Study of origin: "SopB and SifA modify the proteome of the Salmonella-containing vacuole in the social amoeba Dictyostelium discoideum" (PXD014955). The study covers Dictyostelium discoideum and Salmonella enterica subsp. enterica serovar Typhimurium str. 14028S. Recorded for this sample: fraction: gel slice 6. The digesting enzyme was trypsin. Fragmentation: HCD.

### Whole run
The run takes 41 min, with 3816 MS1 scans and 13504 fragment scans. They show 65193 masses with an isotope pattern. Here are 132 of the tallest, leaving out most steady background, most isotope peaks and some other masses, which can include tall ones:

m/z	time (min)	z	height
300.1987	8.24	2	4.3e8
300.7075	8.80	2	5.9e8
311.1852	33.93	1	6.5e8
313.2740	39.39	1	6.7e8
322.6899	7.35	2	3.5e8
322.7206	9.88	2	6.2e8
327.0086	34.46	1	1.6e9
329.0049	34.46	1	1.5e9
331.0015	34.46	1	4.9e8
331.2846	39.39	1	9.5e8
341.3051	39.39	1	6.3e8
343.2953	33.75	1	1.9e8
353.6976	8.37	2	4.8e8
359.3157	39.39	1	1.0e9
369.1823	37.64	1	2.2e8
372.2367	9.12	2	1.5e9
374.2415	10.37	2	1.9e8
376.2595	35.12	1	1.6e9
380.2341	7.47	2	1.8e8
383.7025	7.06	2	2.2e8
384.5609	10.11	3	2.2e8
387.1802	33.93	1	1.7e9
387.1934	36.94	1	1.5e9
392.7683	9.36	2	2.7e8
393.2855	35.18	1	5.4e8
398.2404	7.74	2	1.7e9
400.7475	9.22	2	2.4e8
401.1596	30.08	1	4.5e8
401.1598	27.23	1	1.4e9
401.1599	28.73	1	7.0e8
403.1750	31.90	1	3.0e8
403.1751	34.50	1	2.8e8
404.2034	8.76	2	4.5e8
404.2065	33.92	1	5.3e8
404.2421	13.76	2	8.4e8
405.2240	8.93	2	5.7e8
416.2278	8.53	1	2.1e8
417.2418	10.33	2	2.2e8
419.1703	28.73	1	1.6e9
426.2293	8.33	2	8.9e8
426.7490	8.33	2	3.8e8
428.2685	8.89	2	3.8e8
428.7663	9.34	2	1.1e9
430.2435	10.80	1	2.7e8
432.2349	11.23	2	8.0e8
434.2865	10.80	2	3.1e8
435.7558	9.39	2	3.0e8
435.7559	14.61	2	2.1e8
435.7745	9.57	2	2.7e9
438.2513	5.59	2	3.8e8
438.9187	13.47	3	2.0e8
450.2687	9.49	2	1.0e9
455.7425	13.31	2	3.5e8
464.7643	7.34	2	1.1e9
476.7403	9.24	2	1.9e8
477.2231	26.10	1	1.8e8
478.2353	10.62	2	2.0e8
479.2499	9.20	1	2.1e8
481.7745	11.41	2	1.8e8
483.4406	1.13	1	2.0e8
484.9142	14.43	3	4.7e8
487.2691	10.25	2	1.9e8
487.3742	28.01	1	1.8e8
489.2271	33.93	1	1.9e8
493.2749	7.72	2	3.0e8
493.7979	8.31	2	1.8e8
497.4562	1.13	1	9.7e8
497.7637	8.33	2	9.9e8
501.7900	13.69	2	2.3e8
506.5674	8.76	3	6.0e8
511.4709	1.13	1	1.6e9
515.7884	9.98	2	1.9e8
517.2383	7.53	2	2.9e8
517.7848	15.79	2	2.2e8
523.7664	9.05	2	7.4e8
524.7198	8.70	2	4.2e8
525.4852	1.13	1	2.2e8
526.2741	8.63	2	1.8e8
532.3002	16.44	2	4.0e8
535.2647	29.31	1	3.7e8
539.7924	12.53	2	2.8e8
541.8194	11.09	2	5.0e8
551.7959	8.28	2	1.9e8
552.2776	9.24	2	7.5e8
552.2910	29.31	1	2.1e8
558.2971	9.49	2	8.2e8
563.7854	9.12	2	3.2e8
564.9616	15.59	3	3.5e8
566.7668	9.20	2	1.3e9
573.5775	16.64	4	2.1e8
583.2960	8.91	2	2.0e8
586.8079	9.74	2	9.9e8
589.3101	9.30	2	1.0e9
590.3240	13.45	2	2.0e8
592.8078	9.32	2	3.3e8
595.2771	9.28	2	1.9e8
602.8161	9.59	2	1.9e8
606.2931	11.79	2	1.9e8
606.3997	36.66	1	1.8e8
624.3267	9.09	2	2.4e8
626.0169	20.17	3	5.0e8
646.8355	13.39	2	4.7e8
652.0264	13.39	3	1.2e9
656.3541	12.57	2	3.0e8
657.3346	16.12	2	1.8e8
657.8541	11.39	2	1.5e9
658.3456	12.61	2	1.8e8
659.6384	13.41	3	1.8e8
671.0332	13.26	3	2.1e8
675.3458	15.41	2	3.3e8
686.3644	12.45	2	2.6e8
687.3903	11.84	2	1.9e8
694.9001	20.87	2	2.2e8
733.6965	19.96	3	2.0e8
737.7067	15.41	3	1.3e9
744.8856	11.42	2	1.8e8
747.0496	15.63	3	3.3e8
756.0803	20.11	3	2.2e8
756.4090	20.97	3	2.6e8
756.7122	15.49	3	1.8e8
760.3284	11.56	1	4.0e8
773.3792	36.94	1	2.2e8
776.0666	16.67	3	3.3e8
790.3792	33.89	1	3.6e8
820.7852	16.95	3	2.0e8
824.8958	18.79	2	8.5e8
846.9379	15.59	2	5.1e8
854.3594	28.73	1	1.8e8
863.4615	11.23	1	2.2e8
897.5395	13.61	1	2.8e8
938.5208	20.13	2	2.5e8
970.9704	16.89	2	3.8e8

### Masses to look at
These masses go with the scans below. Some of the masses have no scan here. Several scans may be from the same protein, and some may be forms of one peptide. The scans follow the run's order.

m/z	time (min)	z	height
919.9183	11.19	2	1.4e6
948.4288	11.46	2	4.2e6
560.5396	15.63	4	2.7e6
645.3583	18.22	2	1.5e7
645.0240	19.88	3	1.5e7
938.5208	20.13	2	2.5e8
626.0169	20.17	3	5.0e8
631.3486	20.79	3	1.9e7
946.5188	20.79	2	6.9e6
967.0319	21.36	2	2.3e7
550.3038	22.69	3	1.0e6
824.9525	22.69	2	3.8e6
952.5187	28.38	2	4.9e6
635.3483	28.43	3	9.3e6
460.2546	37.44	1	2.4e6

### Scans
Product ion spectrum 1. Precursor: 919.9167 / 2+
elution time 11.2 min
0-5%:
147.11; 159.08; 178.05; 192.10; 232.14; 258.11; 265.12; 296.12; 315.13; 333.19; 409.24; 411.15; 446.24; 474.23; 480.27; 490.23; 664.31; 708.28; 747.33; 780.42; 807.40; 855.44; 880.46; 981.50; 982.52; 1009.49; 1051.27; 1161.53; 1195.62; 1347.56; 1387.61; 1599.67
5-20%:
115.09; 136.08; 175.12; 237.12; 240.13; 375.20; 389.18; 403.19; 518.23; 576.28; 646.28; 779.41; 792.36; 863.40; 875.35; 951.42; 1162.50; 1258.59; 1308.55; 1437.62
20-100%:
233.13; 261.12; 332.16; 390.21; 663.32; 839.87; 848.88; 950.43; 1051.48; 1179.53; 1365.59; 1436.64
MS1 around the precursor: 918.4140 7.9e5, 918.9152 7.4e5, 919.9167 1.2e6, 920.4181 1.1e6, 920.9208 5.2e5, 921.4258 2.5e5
Assignments: 175.12 [y1 +R]; 232.14 [y2 +G]; 333.19 [y3 +T]; 390.21 [y4 +G]; 576.28 [y5 +W]; 663.32 [y6 +S]; 792.36 [y7 +E]; 863.40 [y8 +A]; 950.43 [y9 +S]; 1051.48 [y10 +T]; 1179.53 [y11 +Q]; 1365.59 [y13 +GE]; 1436.64 [y14 +A]; 848.88 [y16++ +PY]; 240.13 [b3 +AAP]; 403.19 [b4 +Y]; 474.23 [b5 +A]; 1161.53 [y11-H2O]; 1162.50 [y11-NH3]; 646.28 [y12-NH3++]; 839.87 [y16-H2O++]; 115.09 [a2]; 375.20 [a4]; 446.24 [a5]; 159.08 [internal-SA]; 233.13 [internal-PY-CO]; 258.11 [internal-EQ]; 261.12 [internal-PY]; 315.13 [internal-GEQ]; 332.16 [internal-APY]; 389.18 [internal-PYAG]; 518.23 [internal-PYAGE]; 136.08 [imm Y]
Assignment: AAPYAGEQTSAESWGTGR
How sure: very high
Source protein: Large ribosomal subunit protein uL4 (rpl4, Q54Z69)

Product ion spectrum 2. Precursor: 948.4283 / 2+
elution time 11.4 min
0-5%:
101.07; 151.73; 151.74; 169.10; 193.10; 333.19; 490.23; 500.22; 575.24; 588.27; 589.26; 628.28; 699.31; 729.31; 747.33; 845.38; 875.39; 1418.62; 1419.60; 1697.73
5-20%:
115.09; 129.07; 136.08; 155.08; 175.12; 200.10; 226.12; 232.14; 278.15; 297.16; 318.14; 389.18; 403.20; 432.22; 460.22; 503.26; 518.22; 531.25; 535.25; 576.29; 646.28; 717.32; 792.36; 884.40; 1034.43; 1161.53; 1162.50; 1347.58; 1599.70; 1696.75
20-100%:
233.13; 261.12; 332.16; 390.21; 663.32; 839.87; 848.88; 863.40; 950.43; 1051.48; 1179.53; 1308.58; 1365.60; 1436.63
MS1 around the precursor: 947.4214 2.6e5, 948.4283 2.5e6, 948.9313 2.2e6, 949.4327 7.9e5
Compared with scan 1, this peptide measures about 57.02 Da heavier. Shared peaks include scan 1's y7, y8, y9, y10, y11, y13, y14 and y16++. Shifted by that mass: scan 1's b3 to 297.16 (b4 here), b4 to 460.22 (b5 here), b5 to 531.25 (b6 here).
Assignments: 175.12 [y1 +R]; 232.14 [y2 +G]; 333.19 [y3 +T]; 390.21 [y4 +G]; 576.29 [y5 +W]; 663.32 [y6 +S]; 792.36 [y7 +E]; 863.40 [y8 +A]; 950.43 [y9 +S]; 1051.48 [y10 +T]; 1179.53 [y11 +Q]; 1308.58 [y12 +E]; 1365.60 [y13 +G]; 1436.63 [y14 +A]; 1599.70 [y15 +Y]; 1696.75 [y16 +P]; 848.88 [y16++]; 884.40 [y17++ +A]; 129.07 [b2 +GA]; 200.10 [b3 +A]; 297.16 [b4 +P]; 460.22 [b5 +Y]; 531.25 [b6 +A]; 588.27 [b7 +G]; 717.32 [b8 +E]; 845.38 [b9 +Q]; 1161.53 [y11-H2O]; 1162.50 [y11-NH3]; 646.28 [y12-NH3++]; 1347.58 [y13-H2O]; 1418.62 [y14-H2O]; 1419.60 [y14-NH3]; 839.87 [y16-H2O++]; 875.39 [y17-H2O++]; 699.31 [b8-H2O]; 101.07 [a2]; 432.22 [a5]; 503.26 [a6]; 169.10 [internal-AP]; 233.13 [internal-PY-CO]; 261.12 [internal-PY]; 332.16 [internal-APY]; 389.18 [internal-PYAG]; 403.20 [internal-AAPY]; 518.22 [internal-PYAGE]; 136.08 [imm Y]
Assignment: GAAPYAGEQTSAESWGTGR
How sure: very high
Source protein: Large ribosomal subunit protein uL4 (rpl4, Q54Z69)

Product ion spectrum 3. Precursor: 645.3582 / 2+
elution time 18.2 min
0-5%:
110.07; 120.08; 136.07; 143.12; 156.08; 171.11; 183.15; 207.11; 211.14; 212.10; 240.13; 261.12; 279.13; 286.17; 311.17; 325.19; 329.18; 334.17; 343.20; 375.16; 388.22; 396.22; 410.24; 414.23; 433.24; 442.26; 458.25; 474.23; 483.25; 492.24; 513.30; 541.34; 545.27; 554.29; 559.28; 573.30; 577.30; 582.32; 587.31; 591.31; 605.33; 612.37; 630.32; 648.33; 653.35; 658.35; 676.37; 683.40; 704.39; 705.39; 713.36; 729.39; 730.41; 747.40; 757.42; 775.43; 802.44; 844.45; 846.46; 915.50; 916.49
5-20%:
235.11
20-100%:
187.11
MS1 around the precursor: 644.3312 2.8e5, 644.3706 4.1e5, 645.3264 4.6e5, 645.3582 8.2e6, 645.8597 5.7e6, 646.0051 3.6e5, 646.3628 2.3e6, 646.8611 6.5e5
Assignments: 187.11 [y2 +PA]; 286.17 [y3 +V]; 235.11 [b2 +YA]; 334.17 [b3 +V]; 433.24 [b4 +V]; 591.31 [b6 +SA]; 704.39 [b7 +L]; 775.43 [b8 +A]; 846.46 [b9 +A]; 573.30 [b6-H2O]; 757.42 [b8-H2O]; 207.11 [a2]; 143.12 [internal-AV-CO]; 171.11 [internal-AV]; 329.18 [internal-ASAV]; 343.20 [internal-SALA]; 136.07 [imm Y]
Assignment: YAVVSALAASAVPA
How sure: very high
Source protein: Large ribosomal subunit protein uL4 (rpl4, Q54Z69)

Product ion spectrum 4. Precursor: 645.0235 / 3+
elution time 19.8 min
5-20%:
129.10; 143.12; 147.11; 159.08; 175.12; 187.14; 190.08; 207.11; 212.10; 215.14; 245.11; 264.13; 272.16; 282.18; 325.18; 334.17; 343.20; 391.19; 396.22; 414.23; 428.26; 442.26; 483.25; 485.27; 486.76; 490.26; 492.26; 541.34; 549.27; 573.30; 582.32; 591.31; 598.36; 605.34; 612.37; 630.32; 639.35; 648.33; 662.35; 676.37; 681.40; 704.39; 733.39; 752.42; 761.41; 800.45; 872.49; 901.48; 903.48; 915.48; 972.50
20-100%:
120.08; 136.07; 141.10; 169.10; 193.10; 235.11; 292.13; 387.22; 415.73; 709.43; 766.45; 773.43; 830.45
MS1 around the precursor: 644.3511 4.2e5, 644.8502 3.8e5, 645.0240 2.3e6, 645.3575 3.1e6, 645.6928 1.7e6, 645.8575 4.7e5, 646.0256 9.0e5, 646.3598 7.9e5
Assignments: 175.12 [y1 +R]; 492.26 [y4 +VM[Oxidation]A]; 605.34 [y5 +L]; 676.37 [y6 +A]; 773.43 [y7 +P]; 387.22 [y7++]; 872.49 [y8 +V]; 292.13 [b2 +[Carbamidomethyl]-YA]; 391.19 [b3 +V]; 490.26 [b4 +V]; 648.33 [b6 +SA]; 761.41 [b7 +L]; 903.48 [b9 +AA]; 428.26 [y4-CH4SO]; 709.43 [y7-CH4SO]; 630.32 [b6-H2O]; 972.50 [b10-H2O]; 193.10 [a1]; 264.13 [a2]; 272.16 [internal-SAL]; 282.18 [internal-PAL]; 343.20 [internal-SALA]; 136.07 [imm Y]
Assignment: [Carbamidomethyl]-YAVVSALAASAVPALVM[Oxidation]AR
How sure: moderate
Source protein: Large ribosomal subunit protein uL4 (rpl4, Q54Z69), if the peptide is right

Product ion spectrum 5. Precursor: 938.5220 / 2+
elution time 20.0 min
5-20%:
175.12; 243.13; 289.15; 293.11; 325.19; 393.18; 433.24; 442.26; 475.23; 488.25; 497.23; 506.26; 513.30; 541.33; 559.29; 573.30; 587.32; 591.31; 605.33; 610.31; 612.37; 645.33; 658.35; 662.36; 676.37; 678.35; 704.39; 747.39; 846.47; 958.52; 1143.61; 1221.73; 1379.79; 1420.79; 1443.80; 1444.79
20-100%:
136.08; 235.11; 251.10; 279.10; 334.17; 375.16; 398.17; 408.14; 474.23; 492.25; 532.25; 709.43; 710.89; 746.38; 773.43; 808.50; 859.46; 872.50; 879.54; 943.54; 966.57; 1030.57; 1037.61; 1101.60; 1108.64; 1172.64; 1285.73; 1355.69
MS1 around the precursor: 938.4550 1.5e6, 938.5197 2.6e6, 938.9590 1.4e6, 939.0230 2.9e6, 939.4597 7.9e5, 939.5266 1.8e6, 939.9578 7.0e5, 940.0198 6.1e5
Relative to scan 3, this peptide measures about 586.33 Da heavier. Shared peaks include scan 3's b2, b3, b4, b6, b7 and b9. Moved by the same mass: scan 3's y2 to 773.43 (y7 here), y3 to 872.50 (y8 here).
Assignments: 175.12 [y1 +R]; 773.43 [y7]; 872.50 [y8 +V]; 943.54 [y9 +A]; 1030.57 [y10 +S]; 1101.60 [y11 +A]; 1172.64 [y12 +A]; 1285.73 [y13 +L]; 1443.80 [y15 +SA]; 235.11 [b2 +YA]; 334.17 [b3 +V]; 433.24 [b4 +V]; 591.31 [b6 +SA]; 704.39 [b7 +L]; 846.47 [b9 +AA]; 475.23 [y4-NH3]; 709.43 [y7-CH4SO]; 808.50 [y8-CH4SO]; 879.54 [y9-CH4SO]; 966.57 [y10-CH4SO]; 1037.61 [y11-CH4SO]; 1108.64 [y12-CH4SO]; 1221.73 [y13-CH4SO]; 1379.79 [y15-CH4SO]; 573.30 [b6-H2O]; 136.08 [imm Y]
Assignment: YAVVSALAASAVPALVM[Oxidation]AR
How sure: very high
Source protein: Large ribosomal subunit protein uL4 (rpl4, Q54Z69)

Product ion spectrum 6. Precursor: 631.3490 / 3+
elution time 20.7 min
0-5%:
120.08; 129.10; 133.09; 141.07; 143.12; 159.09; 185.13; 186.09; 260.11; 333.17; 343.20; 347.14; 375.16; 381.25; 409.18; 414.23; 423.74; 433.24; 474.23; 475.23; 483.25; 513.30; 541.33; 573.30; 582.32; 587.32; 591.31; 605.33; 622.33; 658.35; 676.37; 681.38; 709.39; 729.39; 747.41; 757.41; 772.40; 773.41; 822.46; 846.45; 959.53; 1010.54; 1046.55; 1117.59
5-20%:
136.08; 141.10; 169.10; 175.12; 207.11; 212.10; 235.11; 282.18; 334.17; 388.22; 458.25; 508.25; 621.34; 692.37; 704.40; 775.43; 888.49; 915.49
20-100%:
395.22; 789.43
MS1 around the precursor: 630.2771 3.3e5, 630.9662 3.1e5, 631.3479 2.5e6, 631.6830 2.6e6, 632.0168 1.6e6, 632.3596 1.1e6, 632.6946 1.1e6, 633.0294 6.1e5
Relative to scan 5, the neutral mass is about 16.00 Da heavier. The peaks in common include scan 5's b2, b3, b4, b6, b7 and y1. Shifted by that mass: scan 5's y7 to 789.43, y8 to 888.49, y9 to 959.53, y10 to 1046.55, y11 to 1117.59.
Assignments: 175.12 [y1 +R]; 409.18 [y3 +M[Dioxidation]A]; 508.25 [y4 +V]; 621.34 [y5 +L]; 692.37 [y6 +A]; 789.43 [y7 +P]; 395.22 [y7++]; 888.49 [y8 +V]; 959.53 [y9 +A]; 1046.55 [y10 +S]; 1117.59 [y11 +A]; 235.11 [b2 +YA]; 334.17 [b3 +V]; 433.24 [b4 +V]; 591.31 [b6 +SA]; 704.40 [b7 +L]; 775.43 [b8 +A]; 772.40 [y7-NH3]; 573.30 [b6-H2O]; 915.49 [b10-H2O]; 207.11 [a2]; 141.10 [internal-PA-CO]; 169.10 [internal-PA]; 185.13 [internal-AL]; 282.18 [internal-PAL]; 343.20 [internal-SALA]; 381.25 [internal-VPAL]; 136.08 [imm Y]
Assignment: YAVVSALAASAVPALVM[Dioxidation]AR
How sure: high
Source protein: Large ribosomal subunit protein uL4 (rpl4, Q54Z69)

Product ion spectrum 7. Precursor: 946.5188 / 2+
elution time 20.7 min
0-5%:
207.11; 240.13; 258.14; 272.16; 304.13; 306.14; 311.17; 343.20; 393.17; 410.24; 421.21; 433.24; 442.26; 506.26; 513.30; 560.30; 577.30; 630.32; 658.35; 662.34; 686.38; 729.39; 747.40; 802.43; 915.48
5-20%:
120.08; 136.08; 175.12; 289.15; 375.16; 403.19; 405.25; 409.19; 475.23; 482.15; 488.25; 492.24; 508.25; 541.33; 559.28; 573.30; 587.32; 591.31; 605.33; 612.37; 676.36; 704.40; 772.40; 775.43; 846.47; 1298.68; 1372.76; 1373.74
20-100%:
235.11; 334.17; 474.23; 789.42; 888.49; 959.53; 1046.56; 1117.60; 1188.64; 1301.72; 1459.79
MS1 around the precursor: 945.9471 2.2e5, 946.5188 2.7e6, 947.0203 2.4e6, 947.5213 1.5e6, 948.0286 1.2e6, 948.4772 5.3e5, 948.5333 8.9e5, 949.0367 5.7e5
The same neutral mass as scan 6, at another charge and at about the same time. Recurring here: scan 6's y1, y3, y4, y7, y8, y9, y10 and y11.
Assignments: 175.12 [y1 +R]; 409.19 [y3 +M[Dioxidation]A]; 508.25 [y4 +V]; 789.42 [y7 +PAL]; 888.49 [y8 +V]; 959.53 [y9 +A]; 1046.56 [y10 +S]; 1117.60 [y11 +A]; 1188.64 [y12 +A]; 1301.72 [y13 +L]; 1372.76 [y14 +A]; 1459.79 [y15 +S]; 235.11 [b2 +YA]; 334.17 [b3 +V]; 433.24 [b4 +V]; 591.31 [b6 +SA]; 704.40 [b7 +L]; 775.43 [b8 +A]; 846.47 [b9 +A]; 772.40 [y7-NH3]; 573.30 [b6-H2O]; 686.38 [b7-H2O]; 207.11 [a2]; 240.13 [internal-VSA-H2O]; 258.14 [internal-VSA]; 272.16 [internal-SAL]; 343.20 [internal-SALA]; 136.08 [imm Y]
Assignment: YAVVSALAASAVPALVM[Dioxidation]AR
How sure: high
Source protein: Large ribosomal subunit protein uL4 (rpl4, Q54Z69)

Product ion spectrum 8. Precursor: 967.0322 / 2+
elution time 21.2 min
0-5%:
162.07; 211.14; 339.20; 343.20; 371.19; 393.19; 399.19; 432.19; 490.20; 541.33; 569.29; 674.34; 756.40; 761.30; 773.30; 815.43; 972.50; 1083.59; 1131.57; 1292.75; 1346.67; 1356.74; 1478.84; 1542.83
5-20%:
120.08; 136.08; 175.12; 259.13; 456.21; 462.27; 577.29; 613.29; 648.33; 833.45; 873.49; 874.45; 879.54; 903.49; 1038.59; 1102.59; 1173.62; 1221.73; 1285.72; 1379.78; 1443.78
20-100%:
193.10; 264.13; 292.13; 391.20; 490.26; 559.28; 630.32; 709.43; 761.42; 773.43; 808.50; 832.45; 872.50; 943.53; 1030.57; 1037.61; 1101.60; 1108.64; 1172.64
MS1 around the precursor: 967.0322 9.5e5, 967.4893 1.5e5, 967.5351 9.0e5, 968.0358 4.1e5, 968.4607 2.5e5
Against scan 5, the neutral mass is about 57.02 Da heavier. The peaks in common include that scan's y7, y8, y9, y10, y11, y12, y13 and y15. Moved by the same mass: that scan's b2 to 292.13, b3 to 391.20, b4 to 490.26, b6 to 648.33, b7 to 761.42.
Assignments: 175.12 [y1 +R]; 393.19 [y3 +M[Oxidation]A]; 773.43 [y7]; 872.50 [y8 +V]; 943.53 [y9 +A]; 1030.57 [y10 +S]; 1101.60 [y11 +A]; 1172.64 [y12 +A]; 1285.72 [y13 +L]; 1443.78 [y15 +SA]; 292.13 [b2 +[Carbamidomethyl]-YA]; 391.20 [b3 +V]; 490.26 [b4 +V]; 577.29 [b5 +S]; 648.33 [b6 +A]; 761.42 [b7 +L]; 832.45 [b8 +A]; 903.49 [b9 +A]; 709.43 [y7-CH4SO]; 756.40 [y7-NH3]; 808.50 [y8-CH4SO]; 879.54 [y9-CH4SO]; 1037.61 [y11-CH4SO]; 1083.59 [y11-H2O]; 1108.64 [y12-CH4SO]; 1221.73 [y13-CH4SO]; 559.28 [b5-H2O]; 630.32 [b6-H2O]; 972.50 [b10-H2O]; 193.10 [a1]; 264.13 [a2]; 462.27 [a4]; 339.20 [internal-AVPA]; 343.20 [internal-SALA]; 136.08 [imm Y]
Assignment: [Carbamidomethyl]-YAVVSALAASAVPALVM[Oxidation]AR
How sure: moderate
Source protein: Large ribosomal subunit protein uL4 (rpl4, Q54Z69), if the peptide is right

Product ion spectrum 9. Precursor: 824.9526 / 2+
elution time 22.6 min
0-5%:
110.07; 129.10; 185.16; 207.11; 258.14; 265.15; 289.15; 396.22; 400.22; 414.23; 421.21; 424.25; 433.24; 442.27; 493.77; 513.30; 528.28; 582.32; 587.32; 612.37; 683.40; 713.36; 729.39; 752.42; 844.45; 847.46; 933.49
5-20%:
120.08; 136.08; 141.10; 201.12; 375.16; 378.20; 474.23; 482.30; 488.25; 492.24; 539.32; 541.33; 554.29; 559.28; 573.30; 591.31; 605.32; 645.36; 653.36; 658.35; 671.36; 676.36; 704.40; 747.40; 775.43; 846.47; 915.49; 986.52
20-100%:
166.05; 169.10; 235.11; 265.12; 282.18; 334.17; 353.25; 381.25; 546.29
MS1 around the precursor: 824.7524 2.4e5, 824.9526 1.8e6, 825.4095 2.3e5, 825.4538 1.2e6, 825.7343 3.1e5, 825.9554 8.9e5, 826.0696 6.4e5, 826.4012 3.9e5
Against scan 5, this peptide measures about 227.14 Da lighter. Recurring here: that scan's b2, b3, b4, b6, b7 and b9. Shifted by that mass: that scan's y7 to 546.29 (y5 here), y8 to 645.36 (y6 here).
Assignments: 166.05 [y1 +M[Oxidation]]; 265.12 [y2 +V]; 378.20 [y3 +L]; 546.29 [y5 +PA]; 645.36 [y6 +V]; 235.11 [b2 +YA]; 334.17 [b3 +V]; 433.24 [b4 +V]; 591.31 [b6 +SA]; 704.40 [b7 +L]; 775.43 [b8 +A]; 846.47 [b9 +A]; 201.12 [y2-CH4SO]; 482.30 [y5-CH4SO]; 573.30 [b6-H2O]; 915.49 [b10-H2O]; 986.52 [b11-H2O]; 207.11 [a2]; 141.10 [internal-PA-CO]; 169.10 [internal-PA]; 258.14 [internal-VSA]; 282.18 [internal-PAL]; 381.25 [internal-VPAL]; 136.08 [imm Y]
Assignment: YAVVSALAASAVPALVM[Oxidation]
How sure: very high
Source protein: Large ribosomal subunit protein uL4 (rpl4, Q54Z69)

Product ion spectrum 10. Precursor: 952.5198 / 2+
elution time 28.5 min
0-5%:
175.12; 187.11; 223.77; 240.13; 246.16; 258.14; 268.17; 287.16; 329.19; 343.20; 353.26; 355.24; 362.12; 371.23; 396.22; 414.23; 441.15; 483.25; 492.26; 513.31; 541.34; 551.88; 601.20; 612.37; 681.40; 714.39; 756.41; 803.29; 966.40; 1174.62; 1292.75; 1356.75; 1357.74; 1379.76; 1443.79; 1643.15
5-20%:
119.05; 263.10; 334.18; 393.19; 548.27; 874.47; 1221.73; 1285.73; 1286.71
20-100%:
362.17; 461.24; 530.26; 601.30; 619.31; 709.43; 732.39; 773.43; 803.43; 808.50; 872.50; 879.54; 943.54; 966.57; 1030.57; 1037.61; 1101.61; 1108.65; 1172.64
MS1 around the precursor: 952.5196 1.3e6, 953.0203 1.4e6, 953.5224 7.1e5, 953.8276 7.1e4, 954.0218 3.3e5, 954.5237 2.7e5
Compared with scan 5, this peptide measures about 28.00 Da heavier. Shared peaks include that scan's y7, y8, y9, y10, y11, y12, y13 and y15. Shifted by that mass: scan 5's b2 to 263.10, b3 to 362.17, b4 to 461.24, b6 to 619.31, b7 to 732.39.
Assignments: 175.12 [y1 +R]; 246.16 [y2 +A]; 393.19 [y3 +M[Oxidation]]; 492.26 [y4 +V]; 773.43 [y7 +PAL]; 872.50 [y8 +V]; 943.54 [y9 +A]; 1030.57 [y10 +S]; 1101.61 [y11 +A]; 1172.64 [y12 +A]; 1285.73 [y13 +L]; 1443.79 [y15 +SA]; 263.10 [b2 +[Formyl]-YA]; 362.17 [b3 +V]; 461.24 [b4 +V]; 548.27 [b5 +S]; 619.31 [b6 +A]; 732.39 [b7 +L]; 803.43 [b8 +A]; 874.47 [b9 +A]; 709.43 [y7-CH4SO]; 756.41 [y7-NH3]; 808.50 [y8-CH4SO]; 879.54 [y9-CH4SO]; 966.57 [y10-CH4SO]; 1037.61 [y11-CH4SO]; 1108.65 [y12-CH4SO]; 1221.73 [y13-CH4SO]; 530.26 [b5-H2O]; 601.30 [b6-H2O]; 334.18 [a3]; 187.11 [internal-VS]; 240.13 [internal-VSA-H2O]; 258.14 [internal-VSA]; 268.17 [internal-AVP]; 343.20 [internal-SALA]; 371.23 [internal-VSAL]
Assignment: [Formyl]-YAVVSALAASAVPALVM[Oxidation]AR
How sure: high
Source protein: Large ribosomal subunit protein uL4 (rpl4, Q54Z69)

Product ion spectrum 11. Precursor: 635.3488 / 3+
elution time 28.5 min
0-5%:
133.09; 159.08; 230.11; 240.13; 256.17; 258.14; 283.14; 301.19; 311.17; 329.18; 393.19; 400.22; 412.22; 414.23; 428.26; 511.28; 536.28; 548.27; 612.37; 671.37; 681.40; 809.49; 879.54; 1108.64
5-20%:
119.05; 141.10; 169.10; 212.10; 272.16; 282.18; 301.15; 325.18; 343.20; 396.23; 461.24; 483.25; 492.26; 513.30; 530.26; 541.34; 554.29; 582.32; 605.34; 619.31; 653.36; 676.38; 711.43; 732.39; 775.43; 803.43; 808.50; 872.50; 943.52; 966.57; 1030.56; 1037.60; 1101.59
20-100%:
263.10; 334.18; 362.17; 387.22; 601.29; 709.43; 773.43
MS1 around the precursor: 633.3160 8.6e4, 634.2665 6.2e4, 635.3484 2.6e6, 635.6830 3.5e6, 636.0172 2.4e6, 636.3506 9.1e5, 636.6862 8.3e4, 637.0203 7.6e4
The same neutral mass as scan 10, at another charge and at about the same time. Recurring here: scan 10's b6, b7, b8, y3, y4, y7, y8 and y10.
Assignments: 393.19 [y3 +M[Oxidation]AR]; 492.26 [y4 +V]; 605.34 [y5 +L]; 676.38 [y6 +A]; 773.43 [y7 +P]; 387.22 [y7++]; 872.50 [y8 +V]; 1030.56 [y10 +SA]; 263.10 [b2 +[Formyl]-YA]; 362.17 [b3 +V]; 461.24 [b4 +V]; 548.27 [b5 +S]; 619.31 [b6 +A]; 732.39 [b7 +L]; 803.43 [b8 +A]; 428.26 [y4-CH4SO]; 541.34 [y5-CH4SO]; 709.43 [y7-CH4SO]; 808.50 [y8-CH4SO]; 879.54 [y9-CH4SO]; 966.57 [y10-CH4SO]; 1037.60 [y11-CH4SO]; 530.26 [b5-H2O]; 601.29 [b6-H2O]; 334.18 [a3]; 775.43 [a8]; 141.10 [internal-PA-CO]; 159.08 [internal-SA]; 169.10 [internal-PA]; 212.10 [internal-AAS-H2O]; 230.11 [internal-AAS]; 240.13 [internal-VSA-H2O]; 256.17 [internal-ALA]; 258.14 [internal-VSA]; 272.16 [internal-SAL]; 282.18 [internal-PAL]; 301.15 [internal-AASA]; 329.18 [internal-ASAV]; 343.20 [internal-SALA]
Assignment: [Formyl]-YAVVSALAASAVPALVM[Oxidation]AR
How sure: high
Source protein: Large ribosomal subunit protein uL4 (rpl4, Q54Z69)

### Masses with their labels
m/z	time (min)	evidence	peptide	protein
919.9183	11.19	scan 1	AAPYAGEQTSAESWGTGR	rpl4
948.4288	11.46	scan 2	GAAPYAGEQTSAESWGTGR	rpl4
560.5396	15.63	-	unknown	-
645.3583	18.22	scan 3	YAVVSALAASAVPA	rpl4
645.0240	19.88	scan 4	[Carbamidomethyl]-YAVVSALAASAVPALVM[Oxidation]AR (uncertain)	rpl4, if the peptide is right
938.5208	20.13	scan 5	YAVVSALAASAVPALVM[Oxidation]AR	rpl4
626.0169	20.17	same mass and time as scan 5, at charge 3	YAVVSALAASAVPALVM[Oxidation]AR	rpl4
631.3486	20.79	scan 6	YAVVSALAASAVPALVM[Dioxidation]AR	rpl4
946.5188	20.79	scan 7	YAVVSALAASAVPALVM[Dioxidation]AR	rpl4
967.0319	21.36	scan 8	[Carbamidomethyl]-YAVVSALAASAVPALVM[Oxidation]AR (uncertain)	rpl4, if the peptide is right
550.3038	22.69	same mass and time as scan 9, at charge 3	YAVVSALAASAVPALVM[Oxidation]	rpl4
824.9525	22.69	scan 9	YAVVSALAASAVPALVM[Oxidation]	rpl4
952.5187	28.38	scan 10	[Formyl]-YAVVSALAASAVPALVM[Oxidation]AR	rpl4
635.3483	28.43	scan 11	[Formyl]-YAVVSALAASAVPALVM[Oxidation]AR	rpl4
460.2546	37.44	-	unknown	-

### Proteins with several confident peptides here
- Scans 1, 2, 3, 5, 6, 7, 9, 10 and 11: 5 peptides of Large ribosomal subunit protein uL4 (rpl4, Q54Z69). These scans cover residues 51-69 and 120-138 of its 369 residues. Scans 4 and 8 may belong here too.